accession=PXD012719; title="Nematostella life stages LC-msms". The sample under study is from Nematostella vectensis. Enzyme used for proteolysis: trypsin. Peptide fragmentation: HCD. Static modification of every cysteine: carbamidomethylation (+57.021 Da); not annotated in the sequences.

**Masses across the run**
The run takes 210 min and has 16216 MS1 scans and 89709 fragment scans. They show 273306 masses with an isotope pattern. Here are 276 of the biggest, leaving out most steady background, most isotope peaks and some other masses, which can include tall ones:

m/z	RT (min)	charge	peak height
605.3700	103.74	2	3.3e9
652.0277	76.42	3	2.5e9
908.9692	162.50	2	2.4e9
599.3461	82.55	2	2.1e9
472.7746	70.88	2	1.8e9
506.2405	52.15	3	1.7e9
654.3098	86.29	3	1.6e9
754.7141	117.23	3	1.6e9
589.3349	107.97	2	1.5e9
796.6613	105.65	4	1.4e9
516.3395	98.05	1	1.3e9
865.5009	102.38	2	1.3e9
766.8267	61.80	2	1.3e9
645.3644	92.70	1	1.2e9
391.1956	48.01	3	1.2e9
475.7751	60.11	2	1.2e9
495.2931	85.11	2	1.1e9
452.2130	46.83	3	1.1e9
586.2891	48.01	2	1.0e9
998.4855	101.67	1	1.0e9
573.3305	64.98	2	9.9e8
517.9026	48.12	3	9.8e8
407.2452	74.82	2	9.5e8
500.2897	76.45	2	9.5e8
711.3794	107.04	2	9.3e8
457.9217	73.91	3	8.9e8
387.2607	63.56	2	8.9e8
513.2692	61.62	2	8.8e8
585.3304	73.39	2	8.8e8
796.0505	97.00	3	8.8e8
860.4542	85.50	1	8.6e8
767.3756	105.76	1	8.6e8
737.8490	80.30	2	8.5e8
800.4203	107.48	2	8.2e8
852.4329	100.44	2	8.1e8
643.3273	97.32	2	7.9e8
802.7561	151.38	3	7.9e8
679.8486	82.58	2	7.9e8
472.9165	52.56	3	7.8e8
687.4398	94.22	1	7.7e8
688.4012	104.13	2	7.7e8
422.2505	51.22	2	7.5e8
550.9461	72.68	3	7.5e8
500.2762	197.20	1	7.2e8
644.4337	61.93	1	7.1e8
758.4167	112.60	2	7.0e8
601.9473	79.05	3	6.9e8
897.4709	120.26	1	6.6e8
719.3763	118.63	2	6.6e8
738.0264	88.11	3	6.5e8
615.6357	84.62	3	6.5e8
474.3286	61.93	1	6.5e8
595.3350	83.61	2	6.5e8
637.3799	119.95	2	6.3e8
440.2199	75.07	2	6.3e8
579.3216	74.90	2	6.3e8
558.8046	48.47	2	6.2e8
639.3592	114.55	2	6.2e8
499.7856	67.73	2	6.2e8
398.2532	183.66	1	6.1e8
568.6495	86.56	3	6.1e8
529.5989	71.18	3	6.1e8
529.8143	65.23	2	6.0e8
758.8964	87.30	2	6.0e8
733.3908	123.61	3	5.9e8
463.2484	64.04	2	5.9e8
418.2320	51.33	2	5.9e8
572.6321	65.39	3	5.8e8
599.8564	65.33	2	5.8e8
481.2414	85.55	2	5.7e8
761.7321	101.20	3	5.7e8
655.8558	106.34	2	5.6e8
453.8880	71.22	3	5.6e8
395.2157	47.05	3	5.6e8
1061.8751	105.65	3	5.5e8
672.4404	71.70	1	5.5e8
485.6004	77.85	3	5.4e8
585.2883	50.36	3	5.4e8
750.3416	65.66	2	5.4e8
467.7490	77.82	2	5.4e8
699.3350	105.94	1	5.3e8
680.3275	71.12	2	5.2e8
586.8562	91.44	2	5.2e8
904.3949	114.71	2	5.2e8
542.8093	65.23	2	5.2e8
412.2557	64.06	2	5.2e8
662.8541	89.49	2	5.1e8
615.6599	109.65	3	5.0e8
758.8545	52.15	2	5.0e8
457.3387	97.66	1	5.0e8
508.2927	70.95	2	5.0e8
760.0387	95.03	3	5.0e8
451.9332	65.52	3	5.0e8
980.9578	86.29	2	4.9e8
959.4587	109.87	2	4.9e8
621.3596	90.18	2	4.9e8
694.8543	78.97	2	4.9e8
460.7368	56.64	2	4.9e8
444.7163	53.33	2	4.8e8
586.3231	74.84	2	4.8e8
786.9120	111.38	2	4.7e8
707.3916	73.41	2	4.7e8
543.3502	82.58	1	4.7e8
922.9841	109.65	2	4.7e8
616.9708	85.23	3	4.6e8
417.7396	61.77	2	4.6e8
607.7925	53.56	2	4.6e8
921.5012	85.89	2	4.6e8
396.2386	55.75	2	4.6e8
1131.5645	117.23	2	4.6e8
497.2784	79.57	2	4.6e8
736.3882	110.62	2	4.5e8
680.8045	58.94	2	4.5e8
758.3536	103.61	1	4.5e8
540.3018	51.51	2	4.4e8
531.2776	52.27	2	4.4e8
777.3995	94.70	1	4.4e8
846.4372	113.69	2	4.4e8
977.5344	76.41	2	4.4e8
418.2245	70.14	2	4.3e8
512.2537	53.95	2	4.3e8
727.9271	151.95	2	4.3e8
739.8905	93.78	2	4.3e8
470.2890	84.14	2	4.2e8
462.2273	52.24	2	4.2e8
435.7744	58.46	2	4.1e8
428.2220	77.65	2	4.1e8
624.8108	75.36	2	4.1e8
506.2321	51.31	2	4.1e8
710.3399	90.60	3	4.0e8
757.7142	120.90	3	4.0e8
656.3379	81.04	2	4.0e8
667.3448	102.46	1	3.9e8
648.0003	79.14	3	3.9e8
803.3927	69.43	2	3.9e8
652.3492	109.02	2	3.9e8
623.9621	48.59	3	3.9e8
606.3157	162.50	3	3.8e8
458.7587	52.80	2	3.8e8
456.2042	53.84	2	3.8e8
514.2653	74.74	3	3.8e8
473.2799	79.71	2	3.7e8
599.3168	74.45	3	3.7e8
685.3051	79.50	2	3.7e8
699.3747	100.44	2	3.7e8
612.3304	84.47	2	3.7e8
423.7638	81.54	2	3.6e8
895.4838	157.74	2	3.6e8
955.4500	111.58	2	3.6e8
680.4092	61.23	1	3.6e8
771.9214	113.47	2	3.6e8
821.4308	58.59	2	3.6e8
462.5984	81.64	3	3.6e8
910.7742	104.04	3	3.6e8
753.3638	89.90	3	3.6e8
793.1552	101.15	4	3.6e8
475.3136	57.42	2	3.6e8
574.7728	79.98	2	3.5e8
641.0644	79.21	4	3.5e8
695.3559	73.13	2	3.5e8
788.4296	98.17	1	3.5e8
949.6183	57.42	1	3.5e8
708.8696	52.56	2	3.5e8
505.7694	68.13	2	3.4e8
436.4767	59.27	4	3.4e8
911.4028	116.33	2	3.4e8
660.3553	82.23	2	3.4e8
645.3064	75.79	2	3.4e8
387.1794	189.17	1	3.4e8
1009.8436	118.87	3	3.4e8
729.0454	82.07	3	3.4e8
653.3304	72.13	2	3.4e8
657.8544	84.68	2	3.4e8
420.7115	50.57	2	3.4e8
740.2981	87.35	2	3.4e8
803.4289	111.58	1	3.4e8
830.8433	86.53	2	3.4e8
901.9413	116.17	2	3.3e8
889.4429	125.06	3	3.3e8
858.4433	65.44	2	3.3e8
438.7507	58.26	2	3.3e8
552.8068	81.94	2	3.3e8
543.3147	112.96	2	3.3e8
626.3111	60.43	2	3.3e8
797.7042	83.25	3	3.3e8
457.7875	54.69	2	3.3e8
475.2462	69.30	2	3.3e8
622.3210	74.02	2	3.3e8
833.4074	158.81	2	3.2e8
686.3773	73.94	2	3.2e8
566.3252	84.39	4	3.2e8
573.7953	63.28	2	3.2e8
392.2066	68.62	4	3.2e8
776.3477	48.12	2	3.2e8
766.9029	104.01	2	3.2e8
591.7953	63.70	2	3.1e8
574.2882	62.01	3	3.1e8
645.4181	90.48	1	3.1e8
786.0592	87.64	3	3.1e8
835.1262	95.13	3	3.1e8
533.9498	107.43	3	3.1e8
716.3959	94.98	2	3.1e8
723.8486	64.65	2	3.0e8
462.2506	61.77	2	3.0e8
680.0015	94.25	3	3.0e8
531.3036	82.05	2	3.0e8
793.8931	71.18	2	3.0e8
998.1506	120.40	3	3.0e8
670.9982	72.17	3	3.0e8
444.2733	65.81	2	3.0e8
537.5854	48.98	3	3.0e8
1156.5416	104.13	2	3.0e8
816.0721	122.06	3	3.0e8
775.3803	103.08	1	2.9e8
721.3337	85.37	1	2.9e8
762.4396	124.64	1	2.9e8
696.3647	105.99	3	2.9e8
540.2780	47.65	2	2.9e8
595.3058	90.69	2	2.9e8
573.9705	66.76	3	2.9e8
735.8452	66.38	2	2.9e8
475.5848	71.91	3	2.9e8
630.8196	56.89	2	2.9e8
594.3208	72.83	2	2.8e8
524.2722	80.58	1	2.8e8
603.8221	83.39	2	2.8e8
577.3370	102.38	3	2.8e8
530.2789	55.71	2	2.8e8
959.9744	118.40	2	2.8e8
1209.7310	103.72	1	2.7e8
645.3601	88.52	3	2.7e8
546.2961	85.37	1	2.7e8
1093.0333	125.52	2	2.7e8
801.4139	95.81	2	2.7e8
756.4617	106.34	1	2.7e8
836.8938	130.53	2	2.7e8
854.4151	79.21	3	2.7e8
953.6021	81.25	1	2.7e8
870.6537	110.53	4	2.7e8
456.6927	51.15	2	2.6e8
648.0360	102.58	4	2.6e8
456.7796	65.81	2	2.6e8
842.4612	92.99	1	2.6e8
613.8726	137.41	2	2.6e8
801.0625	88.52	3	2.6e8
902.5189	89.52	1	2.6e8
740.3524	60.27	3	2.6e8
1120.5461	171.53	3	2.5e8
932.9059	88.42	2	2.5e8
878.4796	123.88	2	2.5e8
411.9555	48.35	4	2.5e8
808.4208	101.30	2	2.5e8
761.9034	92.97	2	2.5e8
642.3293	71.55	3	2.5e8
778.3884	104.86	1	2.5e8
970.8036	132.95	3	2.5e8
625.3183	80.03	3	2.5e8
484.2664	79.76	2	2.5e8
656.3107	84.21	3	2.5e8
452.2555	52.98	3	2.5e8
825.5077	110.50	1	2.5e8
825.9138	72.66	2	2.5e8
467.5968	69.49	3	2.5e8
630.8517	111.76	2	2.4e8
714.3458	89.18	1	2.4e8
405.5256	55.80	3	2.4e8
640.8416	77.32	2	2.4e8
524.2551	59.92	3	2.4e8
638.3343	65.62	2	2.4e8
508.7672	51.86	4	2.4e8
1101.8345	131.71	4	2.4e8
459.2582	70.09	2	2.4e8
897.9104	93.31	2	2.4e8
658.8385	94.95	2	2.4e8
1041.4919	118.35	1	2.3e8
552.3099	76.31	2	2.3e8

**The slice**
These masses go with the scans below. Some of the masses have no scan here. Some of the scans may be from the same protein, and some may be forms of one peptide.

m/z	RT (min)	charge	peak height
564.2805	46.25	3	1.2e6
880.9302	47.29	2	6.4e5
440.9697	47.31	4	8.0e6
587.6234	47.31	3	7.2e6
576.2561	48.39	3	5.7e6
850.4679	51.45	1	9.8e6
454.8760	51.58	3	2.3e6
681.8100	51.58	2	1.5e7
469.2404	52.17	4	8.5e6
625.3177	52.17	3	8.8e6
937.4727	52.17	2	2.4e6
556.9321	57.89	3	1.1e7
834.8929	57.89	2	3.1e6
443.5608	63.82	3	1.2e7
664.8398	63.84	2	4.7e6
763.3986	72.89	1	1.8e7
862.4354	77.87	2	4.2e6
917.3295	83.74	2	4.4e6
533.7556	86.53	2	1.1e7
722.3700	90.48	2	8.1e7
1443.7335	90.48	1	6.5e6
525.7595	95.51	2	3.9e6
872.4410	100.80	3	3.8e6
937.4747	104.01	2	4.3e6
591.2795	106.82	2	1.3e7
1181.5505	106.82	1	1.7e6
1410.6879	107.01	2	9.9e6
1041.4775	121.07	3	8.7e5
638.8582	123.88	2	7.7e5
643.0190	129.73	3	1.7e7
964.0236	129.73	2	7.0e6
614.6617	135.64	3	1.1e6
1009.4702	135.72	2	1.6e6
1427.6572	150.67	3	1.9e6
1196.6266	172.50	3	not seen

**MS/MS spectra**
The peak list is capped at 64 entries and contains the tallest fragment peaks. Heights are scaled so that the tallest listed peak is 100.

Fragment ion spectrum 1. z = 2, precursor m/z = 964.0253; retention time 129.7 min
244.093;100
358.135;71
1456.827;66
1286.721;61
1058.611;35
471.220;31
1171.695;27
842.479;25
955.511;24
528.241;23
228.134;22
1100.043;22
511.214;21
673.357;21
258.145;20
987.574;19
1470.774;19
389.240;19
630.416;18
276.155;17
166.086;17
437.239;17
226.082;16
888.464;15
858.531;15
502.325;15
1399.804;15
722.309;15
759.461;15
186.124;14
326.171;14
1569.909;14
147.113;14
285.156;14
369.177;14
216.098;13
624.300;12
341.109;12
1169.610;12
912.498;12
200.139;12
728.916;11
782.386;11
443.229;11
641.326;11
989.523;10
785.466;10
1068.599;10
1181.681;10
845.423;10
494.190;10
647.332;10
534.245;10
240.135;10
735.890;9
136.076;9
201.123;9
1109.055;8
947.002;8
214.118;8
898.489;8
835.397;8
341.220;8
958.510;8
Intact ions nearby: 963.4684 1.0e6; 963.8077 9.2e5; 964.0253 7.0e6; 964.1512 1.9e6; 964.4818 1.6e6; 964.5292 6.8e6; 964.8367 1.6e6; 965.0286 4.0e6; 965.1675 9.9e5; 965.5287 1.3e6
Fragment annotation:
m/z 244.09: b2
m/z 358.14: b3
m/z 1456.83: y13
m/z 1286.72: y11
m/z 1058.61: y9
m/z 471.22: b4
m/z 1171.70: y10
m/z 842.48: y15 2+
m/z 955.51: p-NH3 2+
m/z 528.24: b5
m/z 228.13: int(NL)
m/z 511.21: b5-NH3
m/z 258.15: y2-H2O
m/z 987.57: y8
m/z 389.24: y3
m/z 630.42: y5
m/z 276.16: y2
m/z 226.08: b2-H2O
m/z 858.53: y7
m/z 502.33: y4
m/z 1399.80: y12
m/z 759.46: y6
m/z 1569.91: y14
m/z 147.11: y1
m/z 285.16: int(NLG)
m/z 216.10: a2
m/z 624.30: b6-NH3
m/z 341.11: b3-NH3
m/z 200.14: int(NL-CO)
m/z 728.92: y13 2+
m/z 443.23: a4
m/z 641.33: b6
m/z 785.47: y14 2+
m/z 898.49: y16-NH3 2+
Call: NENLGIDLAEVEKLLEK
Posterior probability: 99%
Protein: Spectrin beta chain (NEMVEDRAFT_v1g165235, A7S1C0)

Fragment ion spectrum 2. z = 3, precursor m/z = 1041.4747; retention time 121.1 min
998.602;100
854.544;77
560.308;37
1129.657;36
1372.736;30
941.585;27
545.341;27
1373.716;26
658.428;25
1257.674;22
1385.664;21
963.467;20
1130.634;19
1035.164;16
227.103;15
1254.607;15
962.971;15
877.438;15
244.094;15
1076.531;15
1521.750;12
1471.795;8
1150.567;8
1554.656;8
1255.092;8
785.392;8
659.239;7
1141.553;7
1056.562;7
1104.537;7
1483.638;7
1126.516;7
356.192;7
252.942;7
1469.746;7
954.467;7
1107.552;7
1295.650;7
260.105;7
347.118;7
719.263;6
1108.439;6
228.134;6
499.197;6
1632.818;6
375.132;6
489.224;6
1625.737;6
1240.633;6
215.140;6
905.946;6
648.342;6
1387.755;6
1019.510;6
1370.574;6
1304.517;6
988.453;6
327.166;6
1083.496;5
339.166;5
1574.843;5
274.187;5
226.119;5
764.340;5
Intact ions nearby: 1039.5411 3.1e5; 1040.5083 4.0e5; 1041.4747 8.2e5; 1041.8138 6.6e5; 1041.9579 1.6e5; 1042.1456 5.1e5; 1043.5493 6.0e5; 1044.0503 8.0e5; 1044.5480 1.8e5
Fragment annotation:
m/z 998.60: y10
m/z 854.54: y8
m/z 1129.66: y11
m/z 1372.74: y13
m/z 941.59: y9
m/z 545.34: y5
m/z 658.43: y6
m/z 1257.67: y12
m/z 244.09: int(DQ)
m/z 1471.80: y14
m/z 356.19: b3
m/z 260.11: int(CV)
m/z 347.12: int(CW)
m/z 228.13: b2
m/z 499.20: b4-NH3
m/z 375.13: int(CVD)
m/z 215.14: int(TI)
m/z 1304.52: b11
m/z 339.17: b3-NH3
m/z 274.19: y2
Call: QVQCYGSTGYCWCVDQMGSPVLGTIVR selected as M+1
Posterior probability: 99%
Protein: Thyroglobulin type-1 domain-containing protein (NEMVEDRAFT_v1g111823, A7SB04)

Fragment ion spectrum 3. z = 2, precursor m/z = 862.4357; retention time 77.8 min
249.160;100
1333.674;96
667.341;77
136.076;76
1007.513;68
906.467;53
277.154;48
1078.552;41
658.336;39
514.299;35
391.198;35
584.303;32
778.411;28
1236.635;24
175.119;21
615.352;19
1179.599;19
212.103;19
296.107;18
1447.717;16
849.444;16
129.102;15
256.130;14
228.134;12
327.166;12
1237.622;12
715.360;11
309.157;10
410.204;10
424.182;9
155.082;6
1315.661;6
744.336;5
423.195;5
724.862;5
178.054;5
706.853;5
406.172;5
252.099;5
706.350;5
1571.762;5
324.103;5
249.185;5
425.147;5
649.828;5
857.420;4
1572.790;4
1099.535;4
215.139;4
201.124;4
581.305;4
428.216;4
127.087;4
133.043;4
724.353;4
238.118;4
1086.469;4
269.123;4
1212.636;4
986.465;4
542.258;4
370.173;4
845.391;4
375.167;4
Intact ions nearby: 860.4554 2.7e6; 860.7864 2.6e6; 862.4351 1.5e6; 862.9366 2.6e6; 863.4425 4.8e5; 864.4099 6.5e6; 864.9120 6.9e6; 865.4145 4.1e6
Fragment annotation:
m/z 249.16: a2
m/z 1333.67: y13
m/z 667.34: y13 2+
m/z 136.08: immonium Y
m/z 1007.51: y9
m/z 906.47: y8
m/z 277.15: b2
m/z 1078.55: y10
m/z 658.34: y13-H2O 2+
m/z 514.30: y4
m/z 391.20: b3
m/z 778.41: y6
m/z 1236.64: y12
m/z 175.12: y1
m/z 615.35: y5
m/z 1179.60: y11
m/z 212.10: int(NP)
m/z 1447.72: y14
m/z 849.44: y7
m/z 256.13: int(PGT)
m/z 228.13: int(IN)
m/z 327.17: int(PGTA)
m/z 715.36: y14-H2O 2+
m/z 155.08: int(PG)
m/z 1315.66: y13-H2O
m/z 857.42: b9-H2O
m/z 581.31: y11-H2O 2+
m/z 428.22: int(PGTAT)
m/z 127.09: int(PG-CO)
m/z 724.35: y14 2+
m/z 238.12: int(PGT-H2O)
m/z 269.12: int(NPG)
m/z 370.17: int(NPGT)
Call: YINPGTATGAYTPLER
Posterior probability: 99%
Protein: Vacuolar protein sorting-associated protein 29 (NEMVEDRAFT_v1g182326, A7RV73)

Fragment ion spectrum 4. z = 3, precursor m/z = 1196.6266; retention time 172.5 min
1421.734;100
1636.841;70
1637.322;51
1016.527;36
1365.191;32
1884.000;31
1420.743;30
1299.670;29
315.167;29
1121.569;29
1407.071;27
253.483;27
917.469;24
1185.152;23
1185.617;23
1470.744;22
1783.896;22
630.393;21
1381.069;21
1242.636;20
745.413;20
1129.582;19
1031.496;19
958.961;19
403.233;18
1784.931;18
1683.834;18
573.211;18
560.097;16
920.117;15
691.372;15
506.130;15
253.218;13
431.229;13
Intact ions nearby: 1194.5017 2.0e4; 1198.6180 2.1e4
Fragment annotation:
m/z 1421.73: y25 2+
m/z 1636.84: y29 2+
m/z 1016.53: y9
m/z 1365.19: y24 2+
m/z 1420.74: y12
m/z 1299.67: y23 2+
m/z 315.17: b3
m/z 917.47: y8
m/z 1185.62: y21 2+
m/z 630.39: y5
m/z 745.41: y6
m/z 403.23: y3
m/z 431.23: int(PSFV)
Call: NVTPSFVLMDIQ(deam)ASTVVTYVYQLVGDDVKVER selected as M+1
Posterior probability: 70%
Other possibilities: NVTPSFVLMDIQASTVVTYVYQ(deam)LVGDDVKVER selected as M+1 (prob. 20%)
Protein: Vacuolar protein sorting-associated protein 29 (NEMVEDRAFT_v1g182326, A7RV73)

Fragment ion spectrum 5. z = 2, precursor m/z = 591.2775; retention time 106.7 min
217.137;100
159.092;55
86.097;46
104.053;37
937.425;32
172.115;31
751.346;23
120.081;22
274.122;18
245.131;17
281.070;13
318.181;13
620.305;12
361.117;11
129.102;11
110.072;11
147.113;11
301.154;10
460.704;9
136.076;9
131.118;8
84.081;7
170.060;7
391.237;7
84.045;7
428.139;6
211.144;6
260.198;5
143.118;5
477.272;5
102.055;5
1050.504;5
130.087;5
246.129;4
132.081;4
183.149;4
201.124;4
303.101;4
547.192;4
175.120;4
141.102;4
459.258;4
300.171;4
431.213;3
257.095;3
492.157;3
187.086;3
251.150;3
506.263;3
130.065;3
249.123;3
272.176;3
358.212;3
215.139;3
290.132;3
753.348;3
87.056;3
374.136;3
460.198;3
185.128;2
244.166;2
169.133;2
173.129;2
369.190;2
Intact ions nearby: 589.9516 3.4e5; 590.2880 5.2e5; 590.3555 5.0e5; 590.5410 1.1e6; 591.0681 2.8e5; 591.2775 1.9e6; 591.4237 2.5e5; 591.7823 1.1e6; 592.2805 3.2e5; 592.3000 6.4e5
Fragment annotation:
m/z 217.14: a2
m/z 159.09: immonium W
m/z 86.10: immonium L/I
m/z 104.05: immonium M
m/z 937.43: y7
m/z 751.35: y6
m/z 245.13: b2
m/z 620.31: y5
m/z 361.12: int(MND)
m/z 129.10: y1-H2O
m/z 147.11: y1
m/z 460.70: y7-NH3 2+
m/z 84.08: immonium K-NH3
m/z 391.24: y3
m/z 260.20: y2
m/z 1050.50: y8
m/z 130.09: y1-NH3
m/z 547.19: int(WMND)
m/z 300.17: int(LW)
m/z 431.21: b3
m/z 492.16: int(MNDM)
m/z 506.26: y4
m/z 272.18: int(LW-CO)
m/z 87.06: immonium N
Call: MLWMNDMLK
Posterior probability: 99%
Protein: Spectrin beta chain (NEMVEDRAFT_v1g165235, A7S1C0)

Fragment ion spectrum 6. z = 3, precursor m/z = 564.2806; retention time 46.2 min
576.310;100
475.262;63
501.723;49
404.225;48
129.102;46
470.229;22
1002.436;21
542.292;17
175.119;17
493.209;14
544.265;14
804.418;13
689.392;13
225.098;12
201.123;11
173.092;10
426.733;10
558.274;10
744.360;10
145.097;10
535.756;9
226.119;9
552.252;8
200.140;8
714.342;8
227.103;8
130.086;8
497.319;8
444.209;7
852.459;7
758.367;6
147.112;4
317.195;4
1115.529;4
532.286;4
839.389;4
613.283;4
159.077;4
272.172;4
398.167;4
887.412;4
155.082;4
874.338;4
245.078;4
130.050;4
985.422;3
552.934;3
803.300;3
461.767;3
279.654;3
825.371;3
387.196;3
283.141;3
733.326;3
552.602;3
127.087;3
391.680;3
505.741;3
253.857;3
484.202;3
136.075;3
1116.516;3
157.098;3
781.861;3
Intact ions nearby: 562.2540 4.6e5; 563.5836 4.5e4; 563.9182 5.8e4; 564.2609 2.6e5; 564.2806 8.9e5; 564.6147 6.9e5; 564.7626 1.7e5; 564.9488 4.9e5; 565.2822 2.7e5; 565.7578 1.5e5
Fragment annotation:
m/z 576.31: y6
m/z 475.26: y5
m/z 501.72: b9 2+
m/z 404.23: y4
m/z 1002.44: b9
m/z 175.12: y1
m/z 493.21: b9-NH3 2+
m/z 804.42: y8
m/z 689.39: y7
m/z 173.09: int(TA)
m/z 145.10: int(TA-CO)
m/z 200.14: b2
m/z 714.34: b14-H2O 2+
m/z 444.21: b8 2+
m/z 758.37: b7
m/z 317.20: y3
m/z 1115.53: b10
m/z 159.08: int(AS)
m/z 887.41: b8
m/z 155.08: int(TA-H2O)
m/z 245.08: int(EN(deam))
m/z 279.65: y6-H2O 2+
m/z 387.20: y4-NH3
m/z 781.86: y15 2+
Call: KAKEN(deam)GEEDITASAAR
Posterior probability: 90%
Protein: Spectrin beta chain (NEMVEDRAFT_v1g165235, A7S1C0)

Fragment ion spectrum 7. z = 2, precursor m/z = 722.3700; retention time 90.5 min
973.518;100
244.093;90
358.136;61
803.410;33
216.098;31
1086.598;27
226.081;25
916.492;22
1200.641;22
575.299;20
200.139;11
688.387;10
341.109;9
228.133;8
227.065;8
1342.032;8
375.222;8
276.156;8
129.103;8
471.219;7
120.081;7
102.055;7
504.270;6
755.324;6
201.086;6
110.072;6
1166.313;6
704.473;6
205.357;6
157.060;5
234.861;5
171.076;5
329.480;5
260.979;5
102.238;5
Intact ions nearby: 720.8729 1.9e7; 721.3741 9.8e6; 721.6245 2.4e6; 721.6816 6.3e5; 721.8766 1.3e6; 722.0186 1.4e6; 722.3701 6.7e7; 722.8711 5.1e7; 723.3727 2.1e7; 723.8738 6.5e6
Compared with scan 1, this peptide measures about 483.31 Da lighter. The peaks in common include that scan's b2, b3, b4 and y2. Moved by the same mass: that scan's y7 to 375.22 (y3 here), y8 to 504.27 (y4 here), y9 to 575.30 (y5 here), y10 to 688.39 (y6 here), y11 to 803.41 (y7 here).
Fragment annotation:
m/z 973.52: y9
m/z 244.09: b2
m/z 358.14: b3
m/z 803.41: y7
m/z 216.10: a2
m/z 1086.60: y10
m/z 226.08: b2-H2O
m/z 916.49: y8
m/z 1200.64: y11
m/z 575.30: y5
m/z 200.14: int(NL-CO)
m/z 688.39: y6
m/z 341.11: b3-NH3
m/z 228.13: int(NL)
m/z 227.07: b2-NH3
m/z 375.22: y3
m/z 276.16: y2
m/z 129.10: y1-H2O
m/z 471.22: b4
m/z 102.06: immonium E
m/z 504.27: y4
m/z 201.09: int(AE)
Call: NENLGIDLAEVEK
Posterior probability: 99%
Protein: Spectrin beta chain (NEMVEDRAFT_v1g165235, A7S1C0)

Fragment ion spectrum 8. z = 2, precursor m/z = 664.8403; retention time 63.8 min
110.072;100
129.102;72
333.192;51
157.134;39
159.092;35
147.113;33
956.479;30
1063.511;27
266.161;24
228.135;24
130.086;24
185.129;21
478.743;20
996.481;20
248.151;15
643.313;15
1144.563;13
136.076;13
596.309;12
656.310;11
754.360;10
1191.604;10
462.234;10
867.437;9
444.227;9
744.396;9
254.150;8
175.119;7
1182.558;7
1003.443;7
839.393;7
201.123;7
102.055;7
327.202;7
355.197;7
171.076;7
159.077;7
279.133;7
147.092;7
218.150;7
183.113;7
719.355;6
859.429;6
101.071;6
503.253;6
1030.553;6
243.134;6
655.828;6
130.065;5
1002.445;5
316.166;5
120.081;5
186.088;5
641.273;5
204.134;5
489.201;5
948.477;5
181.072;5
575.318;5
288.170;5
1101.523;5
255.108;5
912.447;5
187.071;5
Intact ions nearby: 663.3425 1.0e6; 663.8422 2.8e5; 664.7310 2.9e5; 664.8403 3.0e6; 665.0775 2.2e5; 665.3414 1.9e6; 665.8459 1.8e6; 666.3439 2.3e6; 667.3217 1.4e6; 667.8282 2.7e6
Fragment annotation:
m/z 110.07: immonium H
m/z 129.10: y1-H2O
m/z 333.19: y2
m/z 159.09: immonium W
m/z 147.11: y1
m/z 1063.51: y8
m/z 266.16: b2
m/z 130.09: y1-NH3
m/z 996.48: b8
m/z 248.15: b2-H2O
m/z 596.31: y9 2+
m/z 754.36: b6
m/z 1191.60: y9
m/z 462.23: y3
m/z 867.44: b7
m/z 444.23: y3-H2O
m/z 1182.56: b9
m/z 102.06: immonium E
m/z 243.13: int(LE)
m/z 655.83: p-H2O 2+
m/z 316.17: y2-NH3
m/z 641.27: b5
m/z 489.20: int(DEML)
m/z 948.48: y7
m/z 575.32: y4
Call: HKDEMLLEWK
Posterior probability: 99%
Protein: Spectrin beta chain (NEMVEDRAFT_v1g165235, A7S1C0)

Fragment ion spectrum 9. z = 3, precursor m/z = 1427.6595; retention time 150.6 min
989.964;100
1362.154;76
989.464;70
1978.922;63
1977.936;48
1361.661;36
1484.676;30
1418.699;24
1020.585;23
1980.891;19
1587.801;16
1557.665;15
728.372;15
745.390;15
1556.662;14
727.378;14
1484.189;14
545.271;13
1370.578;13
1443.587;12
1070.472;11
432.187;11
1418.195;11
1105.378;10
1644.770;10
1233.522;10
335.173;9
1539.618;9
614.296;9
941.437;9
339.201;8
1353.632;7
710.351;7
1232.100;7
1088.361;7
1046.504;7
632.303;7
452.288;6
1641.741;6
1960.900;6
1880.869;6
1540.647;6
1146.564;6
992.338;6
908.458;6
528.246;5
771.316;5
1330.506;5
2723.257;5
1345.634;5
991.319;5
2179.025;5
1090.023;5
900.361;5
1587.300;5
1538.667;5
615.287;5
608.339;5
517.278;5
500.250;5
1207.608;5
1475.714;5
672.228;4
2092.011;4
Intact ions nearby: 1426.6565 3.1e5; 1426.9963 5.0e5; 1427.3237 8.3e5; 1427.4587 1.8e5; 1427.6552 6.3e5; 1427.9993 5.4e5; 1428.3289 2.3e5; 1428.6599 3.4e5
Fragment annotation: no assignments
Call: none found

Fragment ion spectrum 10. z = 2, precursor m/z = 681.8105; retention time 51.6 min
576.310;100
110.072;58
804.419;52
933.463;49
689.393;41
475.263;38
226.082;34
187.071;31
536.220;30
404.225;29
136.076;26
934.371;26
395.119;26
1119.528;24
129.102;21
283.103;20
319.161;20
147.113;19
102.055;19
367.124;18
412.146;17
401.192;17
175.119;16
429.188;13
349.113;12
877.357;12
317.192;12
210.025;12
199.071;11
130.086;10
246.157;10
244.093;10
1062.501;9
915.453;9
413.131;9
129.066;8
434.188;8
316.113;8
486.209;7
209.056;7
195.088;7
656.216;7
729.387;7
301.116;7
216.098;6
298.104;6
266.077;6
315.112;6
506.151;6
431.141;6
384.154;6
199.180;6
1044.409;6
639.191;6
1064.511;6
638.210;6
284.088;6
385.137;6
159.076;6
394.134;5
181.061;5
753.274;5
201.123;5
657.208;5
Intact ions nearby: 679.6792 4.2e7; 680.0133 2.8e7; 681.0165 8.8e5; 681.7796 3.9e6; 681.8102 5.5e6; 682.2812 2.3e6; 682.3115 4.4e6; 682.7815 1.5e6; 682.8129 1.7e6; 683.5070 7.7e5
Against scan 6, this peptide measures about 328.21 Da lighter. Shared peaks include scan 6's y1, y3, y4, y5, y6, y7 and y8.
Fragment annotation:
m/z 576.31: y6
m/z 804.42: y8
m/z 933.46: y9
m/z 689.39: y7
m/z 475.26: y5
m/z 226.08: b2-H2O
m/z 187.07: int(GE)
m/z 404.23: y4
m/z 1119.53: y11
m/z 283.10: b3-H2O
m/z 102.06: a1
m/z 412.15: b4-H2O
m/z 175.12: y1
m/z 317.19: y3
m/z 246.16: y2
m/z 244.09: b2
m/z 1062.50: y10
m/z 915.45: y9-H2O
m/z 413.13: b4-NH3
m/z 316.11: int(GEE)
m/z 656.22: b6-H2O
m/z 301.12: b3
m/z 216.10: a2
m/z 298.10: int(GEE-H2O)
m/z 431.14: int(GEED)
m/z 284.09: b3-NH3
m/z 159.08: int(AS)
Call: ENGEEDITASAAR
Posterior probability: 99%
Protein: Spectrin beta chain (NEMVEDRAFT_v1g165235, A7S1C0)

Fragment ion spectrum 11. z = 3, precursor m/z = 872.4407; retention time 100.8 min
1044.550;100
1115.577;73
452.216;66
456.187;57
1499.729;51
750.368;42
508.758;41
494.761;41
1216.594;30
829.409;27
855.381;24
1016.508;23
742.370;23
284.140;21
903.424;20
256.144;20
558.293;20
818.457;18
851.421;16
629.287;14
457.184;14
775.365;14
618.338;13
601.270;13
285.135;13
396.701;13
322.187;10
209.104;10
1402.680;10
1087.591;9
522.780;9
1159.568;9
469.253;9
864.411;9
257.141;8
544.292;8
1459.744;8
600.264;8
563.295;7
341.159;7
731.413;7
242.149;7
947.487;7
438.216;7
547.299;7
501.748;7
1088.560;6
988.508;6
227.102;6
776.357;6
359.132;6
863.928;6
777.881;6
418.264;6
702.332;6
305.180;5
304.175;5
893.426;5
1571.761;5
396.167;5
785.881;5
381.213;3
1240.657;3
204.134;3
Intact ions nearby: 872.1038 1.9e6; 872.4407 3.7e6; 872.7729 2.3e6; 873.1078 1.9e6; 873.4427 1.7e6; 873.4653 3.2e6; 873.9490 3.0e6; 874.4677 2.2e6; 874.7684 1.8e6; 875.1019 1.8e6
Fragment annotation:
m/z 1044.55: y9
m/z 1115.58: b10
m/z 452.22: b8 2+
m/z 456.19: int(PWGD)
m/z 1499.73: y13
m/z 750.37: y13 2+
m/z 508.76: b9 2+
m/z 1216.59: y11
m/z 1016.51: b9
m/z 284.14: int(PW)
m/z 903.42: b8
m/z 256.14: int(PW-CO)
m/z 558.29: b10 2+
m/z 818.46: y7
m/z 775.37: b7
m/z 618.34: y5
m/z 1402.68: y12
m/z 522.78: y9 2+
m/z 1159.57: y10
m/z 341.16: int(PWG)
m/z 242.15: int(QI)
m/z 947.49: y8
m/z 547.30: y4
m/z 988.51: a9
m/z 227.10: int(PE)
m/z 359.13: int(WGD)
m/z 785.88: b14 2+
Call: IGLCHGHQIVPWGDPESLAMLQR selected as M+1
Posterior probability: 99%
Protein: Vacuolar protein sorting-associated protein 29 (NEMVEDRAFT_v1g182326, A7RV73)

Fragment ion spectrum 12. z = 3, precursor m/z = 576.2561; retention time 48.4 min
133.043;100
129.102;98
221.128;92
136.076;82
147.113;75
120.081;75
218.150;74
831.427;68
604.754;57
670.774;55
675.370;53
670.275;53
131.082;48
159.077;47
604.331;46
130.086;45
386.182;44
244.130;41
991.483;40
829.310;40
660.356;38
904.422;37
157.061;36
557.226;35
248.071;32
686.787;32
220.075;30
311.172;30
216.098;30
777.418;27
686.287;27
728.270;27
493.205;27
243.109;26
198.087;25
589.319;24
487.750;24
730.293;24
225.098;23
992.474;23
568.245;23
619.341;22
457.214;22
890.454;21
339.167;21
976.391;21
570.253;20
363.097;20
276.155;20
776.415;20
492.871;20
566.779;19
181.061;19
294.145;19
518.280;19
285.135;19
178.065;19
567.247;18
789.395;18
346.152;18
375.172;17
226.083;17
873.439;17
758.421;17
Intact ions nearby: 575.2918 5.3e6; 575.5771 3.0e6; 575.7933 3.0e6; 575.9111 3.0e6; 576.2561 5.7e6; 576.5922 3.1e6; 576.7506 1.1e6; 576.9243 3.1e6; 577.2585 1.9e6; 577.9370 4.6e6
Fragment annotation:
m/z 133.04: immonium C(cam)
m/z 129.10: y1-H2O
m/z 136.08: immonium Y
m/z 147.11: y1
m/z 218.15: y2
m/z 831.43: y8
m/z 604.75: y11 2+
m/z 130.09: y1-NH3
m/z 686.79: y12 2+ isotope
m/z 686.29: y12 2+
m/z 243.11: b2
m/z 225.10: b2-H2O
m/z 619.34: y6
m/z 339.17: b3-NH3
m/z 570.25: p-H2O 3+
m/z 226.08: b2-NH3
Call: QNIYGCCPDGKTDAK
Posterior probability: 99%
Protein: ShKT domain-containing protein (NEMVEDRAFT_v1g214461, A7SMA6)

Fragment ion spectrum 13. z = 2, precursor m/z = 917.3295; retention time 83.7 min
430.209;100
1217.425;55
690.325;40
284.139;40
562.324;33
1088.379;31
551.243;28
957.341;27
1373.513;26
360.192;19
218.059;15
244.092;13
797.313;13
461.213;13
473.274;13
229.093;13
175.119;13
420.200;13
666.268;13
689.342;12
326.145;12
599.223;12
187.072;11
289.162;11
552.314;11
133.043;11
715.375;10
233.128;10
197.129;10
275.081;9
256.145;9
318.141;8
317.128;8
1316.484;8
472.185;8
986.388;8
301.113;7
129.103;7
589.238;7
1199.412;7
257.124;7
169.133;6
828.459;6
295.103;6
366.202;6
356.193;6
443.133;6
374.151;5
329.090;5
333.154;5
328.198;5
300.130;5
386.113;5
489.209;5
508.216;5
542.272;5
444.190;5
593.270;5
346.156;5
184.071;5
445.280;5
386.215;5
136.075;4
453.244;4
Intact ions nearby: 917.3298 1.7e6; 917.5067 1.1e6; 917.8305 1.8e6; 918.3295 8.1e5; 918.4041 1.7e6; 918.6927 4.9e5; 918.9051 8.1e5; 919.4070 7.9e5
Fragment annotation:
m/z 1217.43: y9
m/z 1088.38: y8
m/z 551.24: y4
m/z 957.34: y7
m/z 1373.51: y11
m/z 244.09: b3
m/z 797.31: y6
m/z 175.12: y1
m/z 420.20: y3
m/z 666.27: y5
m/z 599.22: b7-H2O
m/z 289.16: y2
m/z 133.04: immonium C(cam)
m/z 275.08: int(GCG)
m/z 317.13: int(CGV)
m/z 1316.48: y10
m/z 301.11: b4
m/z 1199.41: y9-H2O
m/z 443.13: b5-H2O
m/z 374.15: int(GCGV)
Call: GGEGCGVEMCMDMMNR
Posterior probability: 99%
Protein: ShKT domain-containing protein (NEMVEDRAFT_v1g214461, A7SMA6)

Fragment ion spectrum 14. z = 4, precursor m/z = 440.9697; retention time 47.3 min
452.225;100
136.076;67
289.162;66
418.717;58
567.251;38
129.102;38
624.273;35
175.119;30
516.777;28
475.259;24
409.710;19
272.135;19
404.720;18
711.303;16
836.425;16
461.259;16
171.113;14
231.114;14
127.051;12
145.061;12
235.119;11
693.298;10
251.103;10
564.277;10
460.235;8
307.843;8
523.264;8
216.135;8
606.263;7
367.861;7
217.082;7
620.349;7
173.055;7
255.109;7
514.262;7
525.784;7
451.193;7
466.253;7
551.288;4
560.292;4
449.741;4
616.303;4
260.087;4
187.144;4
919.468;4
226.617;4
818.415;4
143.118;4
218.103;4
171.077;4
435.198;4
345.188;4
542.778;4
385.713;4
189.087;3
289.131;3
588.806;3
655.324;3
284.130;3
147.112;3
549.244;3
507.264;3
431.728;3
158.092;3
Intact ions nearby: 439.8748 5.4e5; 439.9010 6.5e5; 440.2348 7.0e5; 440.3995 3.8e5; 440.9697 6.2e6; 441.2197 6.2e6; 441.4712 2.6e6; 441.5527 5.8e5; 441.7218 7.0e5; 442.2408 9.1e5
Fragment annotation:
m/z 452.23: y3
m/z 136.08: immonium Y
m/z 289.16: y2
m/z 418.72: b8 2+
m/z 567.25: y4
m/z 624.27: y5
m/z 175.12: y1
m/z 516.78: b10-H2O 2+
m/z 475.26: b9 2+
m/z 409.71: b8-H2O 2+
m/z 272.14: y2-NH3
m/z 711.30: y6
m/z 836.43: b8
m/z 171.11: b2
m/z 127.05: int(GS-H2O)
m/z 145.06: int(GS)
m/z 235.12: int(PH)
m/z 693.30: y6-H2O
m/z 564.28: int(PHSEL)
m/z 216.14: int(SK)
m/z 606.26: y5-H2O
m/z 217.08: int(SE)
m/z 620.35: b6
m/z 173.06: int(GD)
m/z 525.78: b10 2+
m/z 451.19: int(PHSE)
m/z 466.25: b9-H2O 2+
m/z 560.29: b11-H2O 2+
m/z 260.09: int(SGD)
m/z 226.62: y3 2+
m/z 818.42: b8-H2O
m/z 143.12: a2
m/z 218.10: y3-NH3 2+
m/z 171.08: int(TS-H2O)
m/z 435.20: y3-NH3
m/z 345.19: b7-H2O 2+
m/z 189.09: int(TS)
m/z 588.81: b12-H2O 2+
m/z 655.32: b13 2+
m/z 284.13: y4 2+
m/z 549.24: y4-H2O
m/z 158.09: y1-NH3
Call: LGSKPHSELTSGDYNR
Posterior probability: 99%
Protein: ShKT domain-containing protein (NEMVEDRAFT_v1g214461, A7SMA6)

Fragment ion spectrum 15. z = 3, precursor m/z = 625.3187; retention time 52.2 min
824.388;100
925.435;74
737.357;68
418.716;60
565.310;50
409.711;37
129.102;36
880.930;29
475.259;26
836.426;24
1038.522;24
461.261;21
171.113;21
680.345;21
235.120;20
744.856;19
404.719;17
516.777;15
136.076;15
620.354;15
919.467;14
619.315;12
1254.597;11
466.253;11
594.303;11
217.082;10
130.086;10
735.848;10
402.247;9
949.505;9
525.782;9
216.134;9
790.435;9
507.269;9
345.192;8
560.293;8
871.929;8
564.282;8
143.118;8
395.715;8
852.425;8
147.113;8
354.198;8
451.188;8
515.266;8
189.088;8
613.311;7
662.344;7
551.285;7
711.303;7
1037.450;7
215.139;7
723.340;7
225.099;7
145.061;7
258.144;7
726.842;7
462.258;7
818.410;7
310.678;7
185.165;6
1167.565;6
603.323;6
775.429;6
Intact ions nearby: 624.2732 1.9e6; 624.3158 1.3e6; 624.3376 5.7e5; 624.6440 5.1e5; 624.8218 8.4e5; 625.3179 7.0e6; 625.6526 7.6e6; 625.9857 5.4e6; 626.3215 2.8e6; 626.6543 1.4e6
Against scan 14, this peptide measures about 113.08 Da heavier. Shared peaks include that scan's b2, b6, b8, b8 2+, b9 2+ and b10 2+. Moved by the same mass: that scan's y2 to 402.25 (y3 here), y3 to 565.31 (y4 here), y4 to 680.35 (y5 here), y5 to 737.36 (y6 here), y6 to 824.39 (y7 here).
Fragment annotation:
m/z 824.39: y7
m/z 925.44: y8
m/z 737.36: y6
m/z 418.72: b8 2+
m/z 565.31: y4
m/z 409.71: b8-H2O 2+
m/z 880.93: y16 2+
m/z 475.26: b9 2+
m/z 836.43: b8
m/z 1038.52: y9
m/z 171.11: b2
m/z 680.35: y5
m/z 235.12: int(PH)
m/z 744.86: y13 2+
m/z 516.78: b10-H2O 2+
m/z 136.08: immonium Y
m/z 620.35: b6
m/z 619.32: p-H2O 3+
m/z 1254.60: y11
m/z 466.25: b9-H2O 2+
m/z 217.08: int(SE)
m/z 735.85: y13-H2O 2+
m/z 402.25: y3
m/z 949.51: b9
m/z 525.78: b10 2+
m/z 216.13: int(SK)
m/z 345.19: b7-H2O 2+
m/z 560.29: b11-H2O 2+
m/z 871.93: b16 2+
m/z 564.28: int(PHSEL)
m/z 143.12: a2
m/z 852.43: y15 2+
m/z 354.20: b7 2+
m/z 189.09: int(TS)
m/z 215.14: int(LT)
m/z 225.10: int(HS)
m/z 145.06: int(GS)
m/z 258.14: b3
m/z 818.41: b8-H2O
m/z 310.68: b6 2+
m/z 1167.57: y10
m/z 603.32: b6-NH3
Call: LGSKPHSELTSGDYNRL
Posterior probability: 99%
Protein: ShKT domain-containing protein (NEMVEDRAFT_v1g214461, A7SMA6)

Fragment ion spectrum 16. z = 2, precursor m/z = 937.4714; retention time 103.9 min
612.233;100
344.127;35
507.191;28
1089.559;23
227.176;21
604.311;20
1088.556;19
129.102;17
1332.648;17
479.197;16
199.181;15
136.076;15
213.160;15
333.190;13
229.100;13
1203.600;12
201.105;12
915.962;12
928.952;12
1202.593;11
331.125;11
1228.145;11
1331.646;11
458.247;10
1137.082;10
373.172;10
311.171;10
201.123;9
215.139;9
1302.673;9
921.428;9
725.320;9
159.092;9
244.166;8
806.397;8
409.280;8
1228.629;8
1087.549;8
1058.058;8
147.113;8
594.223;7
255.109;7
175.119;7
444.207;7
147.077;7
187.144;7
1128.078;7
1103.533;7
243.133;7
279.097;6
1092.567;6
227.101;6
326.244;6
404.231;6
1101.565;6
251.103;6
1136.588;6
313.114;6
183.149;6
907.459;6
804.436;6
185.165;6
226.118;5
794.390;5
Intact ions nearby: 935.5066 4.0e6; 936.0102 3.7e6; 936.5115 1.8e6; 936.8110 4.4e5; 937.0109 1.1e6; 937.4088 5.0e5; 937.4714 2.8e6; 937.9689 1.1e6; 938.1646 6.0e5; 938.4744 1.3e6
Fragment annotation:
m/z 129.10: y1-H2O
m/z 333.19: y2
m/z 928.95: p-NH3 2+
m/z 331.13: b3
m/z 1302.67: y11
m/z 159.09: immonium W
m/z 147.11: y1
m/z 444.21: b4
m/z 1103.53: y9
m/z 404.23: y3
m/z 313.11: b3-H2O
Call: (carb)-ASEIQAKEDEVVQAWK
Posterior probability: 40%
Protein: Spectrin beta chain (NEMVEDRAFT_v1g165235, A7S1C0), if the peptide is right

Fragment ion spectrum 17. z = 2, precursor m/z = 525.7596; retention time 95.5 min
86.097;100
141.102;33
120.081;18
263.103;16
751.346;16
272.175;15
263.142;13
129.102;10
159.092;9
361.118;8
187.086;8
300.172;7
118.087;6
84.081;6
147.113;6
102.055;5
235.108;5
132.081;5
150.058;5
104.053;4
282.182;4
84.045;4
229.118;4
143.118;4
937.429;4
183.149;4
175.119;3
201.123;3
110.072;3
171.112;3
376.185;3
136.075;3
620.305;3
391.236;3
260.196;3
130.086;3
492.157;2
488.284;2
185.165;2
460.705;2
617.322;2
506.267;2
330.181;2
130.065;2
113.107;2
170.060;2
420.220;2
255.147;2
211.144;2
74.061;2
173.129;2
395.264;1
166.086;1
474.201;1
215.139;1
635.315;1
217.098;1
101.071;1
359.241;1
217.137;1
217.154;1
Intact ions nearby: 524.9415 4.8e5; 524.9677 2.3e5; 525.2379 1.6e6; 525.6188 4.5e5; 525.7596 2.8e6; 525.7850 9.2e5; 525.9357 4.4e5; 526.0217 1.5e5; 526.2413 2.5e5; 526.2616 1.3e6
Relative to scan 5, this peptide measures about 131.04 Da lighter. The peaks in common include that scan's y1, y2, y3, y4, y5, y6 and y7. Shifted by that mass: that scan's b3 to 300.17 (b2 here).
Fragment annotation:
m/z 86.10: immonium L/I
m/z 751.35: y6
m/z 272.18: a2
m/z 129.10: y1-H2O
m/z 159.09: immonium W
m/z 361.12: int(MND)
m/z 300.17: b2
m/z 84.08: immonium K-NH3
m/z 147.11: y1
m/z 104.05: immonium M
m/z 937.43: y7
m/z 620.31: y5
m/z 391.24: y3
m/z 260.20: y2
m/z 130.09: y1-NH3
m/z 492.16: int(MNDM)
m/z 460.71: y7-NH3 2+
m/z 506.27: y4
m/z 474.20: int(NDML)
Call: LWMNDMLK
Posterior probability: 98%
Protein: Spectrin beta chain (NEMVEDRAFT_v1g165235, A7S1C0)

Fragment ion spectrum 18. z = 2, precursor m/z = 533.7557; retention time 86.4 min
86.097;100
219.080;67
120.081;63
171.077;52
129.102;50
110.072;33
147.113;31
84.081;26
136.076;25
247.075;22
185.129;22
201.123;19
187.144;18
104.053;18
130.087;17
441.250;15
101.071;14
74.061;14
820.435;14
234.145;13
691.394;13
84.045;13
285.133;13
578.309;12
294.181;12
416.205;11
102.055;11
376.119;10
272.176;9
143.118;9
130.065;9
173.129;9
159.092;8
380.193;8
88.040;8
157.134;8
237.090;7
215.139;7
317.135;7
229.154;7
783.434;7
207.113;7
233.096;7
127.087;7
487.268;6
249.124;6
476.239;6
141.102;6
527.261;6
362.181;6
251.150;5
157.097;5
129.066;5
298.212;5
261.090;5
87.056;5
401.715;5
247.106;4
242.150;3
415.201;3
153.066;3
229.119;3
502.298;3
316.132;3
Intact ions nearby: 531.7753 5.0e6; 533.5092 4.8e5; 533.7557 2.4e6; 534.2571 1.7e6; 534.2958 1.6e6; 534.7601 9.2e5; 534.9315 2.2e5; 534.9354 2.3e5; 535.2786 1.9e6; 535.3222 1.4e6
Fragment annotation:
m/z 86.10: immonium L/I
m/z 219.08: a2
m/z 120.08: immonium F
m/z 129.10: y1-H2O
m/z 110.07: immonium H
m/z 147.11: y1
m/z 84.08: immonium K-NH3
m/z 247.08: b2
m/z 104.05: immonium M
m/z 130.09: y1-NH3
m/z 441.25: y3
m/z 820.44: y6
m/z 691.39: y5
m/z 84.05: immonium E-H2O
m/z 285.13: int(HF)
m/z 578.31: y4
m/z 294.18: y2
m/z 102.06: immonium E
m/z 376.12: b3
m/z 380.19: int(ELH)
m/z 88.04: a1
m/z 233.10: int(ME-CO)
m/z 476.24: y7 2+
m/z 527.26: int(ELHF)
m/z 362.18: int(ELH-H2O)
m/z 251.15: int(LH)
m/z 261.09: int(ME)
m/z 401.72: y6-H2O 2+
Call: DMELHFFK
Posterior probability: 99%
Protein: Spectrin beta chain (NEMVEDRAFT_v1g165235, A7S1C0)

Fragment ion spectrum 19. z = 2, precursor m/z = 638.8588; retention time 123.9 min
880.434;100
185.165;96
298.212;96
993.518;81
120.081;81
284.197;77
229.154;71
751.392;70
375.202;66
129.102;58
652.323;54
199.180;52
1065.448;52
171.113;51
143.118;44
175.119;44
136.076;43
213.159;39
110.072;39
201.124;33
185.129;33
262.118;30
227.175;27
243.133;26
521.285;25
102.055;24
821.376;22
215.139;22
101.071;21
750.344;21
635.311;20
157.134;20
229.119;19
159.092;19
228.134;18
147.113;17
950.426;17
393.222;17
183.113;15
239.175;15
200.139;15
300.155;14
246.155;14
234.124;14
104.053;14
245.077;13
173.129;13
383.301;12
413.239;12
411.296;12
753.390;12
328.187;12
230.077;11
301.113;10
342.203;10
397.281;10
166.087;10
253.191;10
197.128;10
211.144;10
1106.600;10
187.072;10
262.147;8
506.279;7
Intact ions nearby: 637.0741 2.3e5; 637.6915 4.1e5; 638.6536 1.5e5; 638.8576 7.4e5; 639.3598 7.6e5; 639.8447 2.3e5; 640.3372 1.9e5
Fragment annotation:
m/z 880.43: y7
m/z 993.52: y8
m/z 120.08: immonium F
m/z 284.20: b3
m/z 751.39: y6
m/z 652.32: y5
m/z 171.11: b2
m/z 143.12: a2
m/z 175.12: y1
m/z 521.29: y4
m/z 102.06: immonium E
m/z 101.07: immonium Q
m/z 393.22: y3
m/z 246.16: y2
m/z 104.05: immonium M
m/z 342.20: int(LEV)
m/z 397.28: b4
m/z 1106.60: y9
Call: GLILEVMQFAR
Posterior probability: 99%
Protein: Spectrin beta chain (NEMVEDRAFT_v1g165235, A7S1C0)

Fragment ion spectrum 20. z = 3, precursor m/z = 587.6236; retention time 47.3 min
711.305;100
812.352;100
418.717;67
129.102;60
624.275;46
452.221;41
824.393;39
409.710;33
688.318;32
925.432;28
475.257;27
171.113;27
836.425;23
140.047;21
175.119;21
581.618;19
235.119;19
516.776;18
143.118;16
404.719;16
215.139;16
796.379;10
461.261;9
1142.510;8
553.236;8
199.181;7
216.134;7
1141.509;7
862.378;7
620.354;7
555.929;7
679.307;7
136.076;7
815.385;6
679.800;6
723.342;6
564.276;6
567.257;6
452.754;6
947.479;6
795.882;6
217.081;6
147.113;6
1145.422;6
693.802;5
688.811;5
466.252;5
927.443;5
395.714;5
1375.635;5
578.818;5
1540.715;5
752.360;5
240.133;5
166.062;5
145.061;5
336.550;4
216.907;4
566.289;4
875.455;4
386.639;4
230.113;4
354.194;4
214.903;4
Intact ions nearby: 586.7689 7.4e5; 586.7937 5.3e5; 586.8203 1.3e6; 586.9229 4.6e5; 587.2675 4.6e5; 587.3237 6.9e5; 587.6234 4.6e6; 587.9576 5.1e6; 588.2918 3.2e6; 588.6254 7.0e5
The same neutral mass as scan 14, in a different charge state and at about the same time. Shared peaks include scan 14's b8, b8 2+, b9 2+, y1, y3, y4, y5 and y6.
Fragment annotation:
m/z 711.31: y6
m/z 812.35: y7
m/z 418.72: b8 2+
m/z 624.28: y5
m/z 452.22: y3
m/z 824.39: y15 2+
m/z 409.71: b8-H2O 2+
m/z 688.32: y12 2+
m/z 925.43: y8
m/z 475.26: b9 2+
m/z 171.11: b2
m/z 836.43: b8
m/z 175.12: y1
m/z 581.62: p-H2O 3+
m/z 235.12: int(PH)
m/z 516.78: b10-H2O 2+
m/z 143.12: a2
m/z 215.14: int(LT)
m/z 796.38: y14 2+ isotope
m/z 1142.51: y10 isotope
m/z 216.13: int(SK)
m/z 1141.51: y10
m/z 620.35: b6
m/z 679.31: y12-H2O 2+
m/z 136.08: immonium Y
m/z 815.39: y15-H2O 2+
m/z 679.80: y12-NH3 2+
m/z 564.28: int(PHSEL)
m/z 567.26: y4
m/z 795.88: y14 2+
m/z 217.08: int(SE)
m/z 466.25: b9-H2O 2+
m/z 1375.64: y12
m/z 752.36: y13 2+
m/z 240.13: b3-H2O
m/z 145.06: int(GS)
m/z 354.19: b7 2+
Call: LGSKPHSELTSGDYNR
Posterior probability: 99%
Protein: ShKT domain-containing protein (NEMVEDRAFT_v1g214461, A7SMA6)

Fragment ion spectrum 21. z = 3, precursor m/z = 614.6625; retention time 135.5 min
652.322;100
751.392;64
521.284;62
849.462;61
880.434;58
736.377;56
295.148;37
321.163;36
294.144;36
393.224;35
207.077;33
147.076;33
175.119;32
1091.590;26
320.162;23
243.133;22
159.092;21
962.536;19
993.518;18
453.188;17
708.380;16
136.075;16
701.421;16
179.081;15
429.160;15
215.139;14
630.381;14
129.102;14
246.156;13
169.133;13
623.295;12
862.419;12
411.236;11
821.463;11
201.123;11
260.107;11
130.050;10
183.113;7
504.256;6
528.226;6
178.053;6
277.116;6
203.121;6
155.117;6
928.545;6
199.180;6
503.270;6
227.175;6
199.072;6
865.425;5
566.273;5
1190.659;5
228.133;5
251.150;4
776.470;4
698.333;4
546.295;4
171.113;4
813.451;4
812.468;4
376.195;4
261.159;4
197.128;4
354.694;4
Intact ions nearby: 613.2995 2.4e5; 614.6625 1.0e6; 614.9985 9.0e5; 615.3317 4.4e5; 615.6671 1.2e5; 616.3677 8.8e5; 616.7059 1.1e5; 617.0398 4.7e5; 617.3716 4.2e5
Compared with scan 19, the neutral mass is about 565.26 Da heavier. Shared peaks include that scan's y1, y2, y3, y4, y5, y6, y7 and y8. Moved by the same mass: scan 19's b2 to 736.38 (b6 here), b3 to 849.46 (b7 here), b4 to 962.54 (b8 here).
Fragment annotation:
m/z 652.32: y5
m/z 751.39: y6
m/z 521.28: y4
m/z 849.46: b7
m/z 880.43: y7
m/z 736.38: b6
m/z 393.22: y3
m/z 175.12: y1
m/z 1091.59: b9
m/z 243.13: int(LE)
m/z 159.09: immonium W
m/z 962.54: b8
m/z 993.52: y8
m/z 453.19: b3
m/z 708.38: a6
m/z 215.14: int(LE-CO)
m/z 246.16: y2
m/z 623.30: b5
m/z 862.42: y7-H2O
m/z 821.46: a7
m/z 260.11: int(MQ)
m/z 504.26: y4-NH3
m/z 199.18: int(LI-CO)
m/z 503.27: y4-H2O
m/z 227.18: int(LI)
m/z 566.27: b4
m/z 1190.66: b10
m/z 251.15: int(HL)
m/z 546.30: b9 2+
m/z 171.11: int(LG)
m/z 376.20: y6 2+
Call: WEHLGLILEVMQFAR
Posterior probability: 99%
Protein: Spectrin beta chain (NEMVEDRAFT_v1g165235, A7S1C0)

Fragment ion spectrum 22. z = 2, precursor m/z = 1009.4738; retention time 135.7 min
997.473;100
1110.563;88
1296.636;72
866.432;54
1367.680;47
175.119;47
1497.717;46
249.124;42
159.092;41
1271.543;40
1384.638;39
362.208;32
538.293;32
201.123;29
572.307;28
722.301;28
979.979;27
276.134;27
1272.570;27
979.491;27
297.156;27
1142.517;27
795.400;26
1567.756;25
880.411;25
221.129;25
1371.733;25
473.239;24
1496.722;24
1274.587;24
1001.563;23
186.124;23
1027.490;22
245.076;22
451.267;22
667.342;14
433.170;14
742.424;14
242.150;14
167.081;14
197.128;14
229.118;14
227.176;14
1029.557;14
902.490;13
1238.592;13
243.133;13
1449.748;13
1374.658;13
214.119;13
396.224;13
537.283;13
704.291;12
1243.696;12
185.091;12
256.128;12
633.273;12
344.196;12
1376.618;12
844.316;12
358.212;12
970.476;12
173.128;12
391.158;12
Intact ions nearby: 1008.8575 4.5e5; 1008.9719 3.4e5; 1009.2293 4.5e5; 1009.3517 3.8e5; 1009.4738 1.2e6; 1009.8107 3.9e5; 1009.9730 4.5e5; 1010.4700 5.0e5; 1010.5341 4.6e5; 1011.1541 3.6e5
Fragment annotation:
m/z 997.47: y8
m/z 1110.56: y9
m/z 1296.64: y10
m/z 866.43: y7
m/z 1367.68: y11
m/z 175.12: y1
m/z 159.09: immonium W
m/z 722.30: b7
m/z 795.40: y6
m/z 1567.76: y13
m/z 1496.72: y12
m/z 451.27: y3
m/z 667.34: y5
m/z 433.17: b4-H2O
m/z 704.29: b7-H2O
Call: DAYTAEAWIMAQESYLR
Posterior probability: 99%
Protein: Spectrin beta chain (NEMVEDRAFT_v1g165235, A7S1C0)

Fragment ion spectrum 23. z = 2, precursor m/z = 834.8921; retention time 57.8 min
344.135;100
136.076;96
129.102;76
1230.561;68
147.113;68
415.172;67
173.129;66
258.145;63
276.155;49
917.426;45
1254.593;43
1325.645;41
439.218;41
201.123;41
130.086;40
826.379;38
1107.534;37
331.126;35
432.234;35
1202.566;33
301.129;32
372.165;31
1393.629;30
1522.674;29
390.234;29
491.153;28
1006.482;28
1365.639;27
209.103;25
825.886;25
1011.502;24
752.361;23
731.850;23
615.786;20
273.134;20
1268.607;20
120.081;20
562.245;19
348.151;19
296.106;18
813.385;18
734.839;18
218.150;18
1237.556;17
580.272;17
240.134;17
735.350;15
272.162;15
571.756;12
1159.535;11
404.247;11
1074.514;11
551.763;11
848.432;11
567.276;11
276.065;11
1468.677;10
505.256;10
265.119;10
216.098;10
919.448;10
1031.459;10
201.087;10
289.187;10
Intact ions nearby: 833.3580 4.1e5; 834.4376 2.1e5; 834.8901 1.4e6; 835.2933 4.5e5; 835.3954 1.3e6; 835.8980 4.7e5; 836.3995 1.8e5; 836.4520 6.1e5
Fragment annotation:
m/z 136.08: immonium Y
m/z 129.10: y1-H2O
m/z 1230.56: b12
m/z 147.11: y1
m/z 258.15: y2-H2O
m/z 276.16: y2
m/z 917.43: b8
m/z 439.22: y3
m/z 130.09: y1-NH3
m/z 826.38: p-NH3 2+
m/z 432.23: b4
m/z 1202.57: a12
m/z 1393.63: b13
m/z 1522.67: b14
m/z 1365.64: a13
m/z 825.89: p-H2O 2+
m/z 752.36: y7
m/z 615.79: b12 2+
m/z 120.08: immonium F
m/z 562.25: y10-NH3 2+
m/z 1237.56: y11
m/z 580.27: b11 2+
m/z 571.76: b11-NH3 2+
m/z 1159.54: b11
m/z 551.76: b10 2+
m/z 567.28: y5
m/z 276.07: int(CD)
m/z 1031.46: b9
Call: GAFRPLCDNAGAYEK
Posterior probability: 99%
Protein: a variant or close relative of Thyroglobulin type-1 domain-containing protein (NEMVEDRAFT_v1g111823, A7SB04)

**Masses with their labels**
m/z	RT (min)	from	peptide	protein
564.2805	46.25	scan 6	KAKEN(deam)GEEDITASAAR	Spectrin beta chain (A7S1C0)
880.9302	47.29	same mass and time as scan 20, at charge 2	LGSKPHSELTSGDYNR	ShKT domain-containing protein (A7SMA6)
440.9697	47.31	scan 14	LGSKPHSELTSGDYNR	ShKT domain-containing protein (A7SMA6)
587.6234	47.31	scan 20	LGSKPHSELTSGDYNR	ShKT domain-containing protein (A7SMA6)
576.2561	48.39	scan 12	QNIYGCCPDGKTDAK	ShKT domain-containing protein (A7SMA6)
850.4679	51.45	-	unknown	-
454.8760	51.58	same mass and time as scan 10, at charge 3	ENGEEDITASAAR	Spectrin beta chain (A7S1C0)
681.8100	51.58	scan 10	ENGEEDITASAAR	Spectrin beta chain (A7S1C0)
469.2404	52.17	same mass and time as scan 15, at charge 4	LGSKPHSELTSGDYNRL	ShKT domain-containing protein (A7SMA6)
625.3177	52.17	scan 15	LGSKPHSELTSGDYNRL	ShKT domain-containing protein (A7SMA6)
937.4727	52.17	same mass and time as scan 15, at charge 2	LGSKPHSELTSGDYNRL	ShKT domain-containing protein (A7SMA6)
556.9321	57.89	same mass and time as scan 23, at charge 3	GAFRPLCDNAGAYEK	a variant or close relative of Thyroglobulin type-1 domain-containing protein (A7SB04)
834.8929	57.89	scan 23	GAFRPLCDNAGAYEK	a variant or close relative of Thyroglobulin type-1 domain-containing protein (A7SB04)
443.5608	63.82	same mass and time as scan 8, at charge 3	HKDEMLLEWK	Spectrin beta chain (A7S1C0)
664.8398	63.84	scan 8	HKDEMLLEWK	Spectrin beta chain (A7S1C0)
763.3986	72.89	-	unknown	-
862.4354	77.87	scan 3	YINPGTATGAYTPLER	Vacuolar protein sorting-associated protein 29 (A7RV73)
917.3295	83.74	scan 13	GGEGCGVEMCMDMMNR	ShKT domain-containing protein (A7SMA6)
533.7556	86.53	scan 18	DMELHFFK	Spectrin beta chain (A7S1C0)
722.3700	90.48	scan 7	NENLGIDLAEVEK	Spectrin beta chain (A7S1C0)
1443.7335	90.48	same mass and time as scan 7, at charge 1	NENLGIDLAEVEK	Spectrin beta chain (A7S1C0)
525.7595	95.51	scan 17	LWMNDMLK	Spectrin beta chain (A7S1C0)
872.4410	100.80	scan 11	IGLCHGHQIVPWGDPESLAMLQR selected as M+1	Vacuolar protein sorting-associated protein 29 (A7RV73)
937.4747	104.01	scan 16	(carb)-ASEIQAKEDEVVQAWK (only a guess)	Spectrin beta chain (A7S1C0), if the peptide is right
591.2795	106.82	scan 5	MLWMNDMLK	Spectrin beta chain (A7S1C0)
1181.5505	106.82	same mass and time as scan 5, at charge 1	MLWMNDMLK	Spectrin beta chain (A7S1C0)
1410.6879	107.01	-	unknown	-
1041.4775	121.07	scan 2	QVQCYGSTGYCWCVDQMGSPVLGTIVR selected as M+1	Thyroglobulin type-1 domain-containing protein (A7SB04)
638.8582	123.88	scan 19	GLILEVMQFAR	Spectrin beta chain (A7S1C0)
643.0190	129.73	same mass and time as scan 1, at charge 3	NENLGIDLAEVEKLLEK	Spectrin beta chain (A7S1C0)
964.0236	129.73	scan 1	NENLGIDLAEVEKLLEK	Spectrin beta chain (A7S1C0)
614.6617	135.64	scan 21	WEHLGLILEVMQFAR	Spectrin beta chain (A7S1C0)
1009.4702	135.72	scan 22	DAYTAEAWIMAQESYLR	Spectrin beta chain (A7S1C0)
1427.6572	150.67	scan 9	unknown	-
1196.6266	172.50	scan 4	NVTPSFVLMDIQ(deam)ASTVVTYVYQLVGDDVKVER selected as M+1 (uncertain)	Vacuolar protein sorting-associated protein 29 (A7RV73)

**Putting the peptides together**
- Scans 1, 5, 6, 7, 8, 10, 17, 18, 19, 21 and 22: 11 peptides of Spectrin beta chain (NEMVEDRAFT_v1g165235, A7S1C0). These scans cover residues 1904-1912, 1978-1987, 1990-2038, 2122-2137 and 2190-2197 of its 2297 residues. Scan 16 may belong here too.
- Scans 2 and 23: 2 peptides of Thyroglobulin type-1 domain-containing protein (NEMVEDRAFT_v1g111823, A7SB04) or of its close relatives.
- Scans 3, 4 and 11: 3 peptides of Vacuolar protein sorting-associated protein 29 (NEMVEDRAFT_v1g182326, A7RV73). These scans cover residues 82-104 and 129-176 of its 182 residues.
- Scans 12, 13, 14, 15 and 20: 4 peptides of ShKT domain-containing protein (NEMVEDRAFT_v1g214461, A7SMA6). These scans cover residues 47-61, 64-79 and 89-105 of its 176 residues.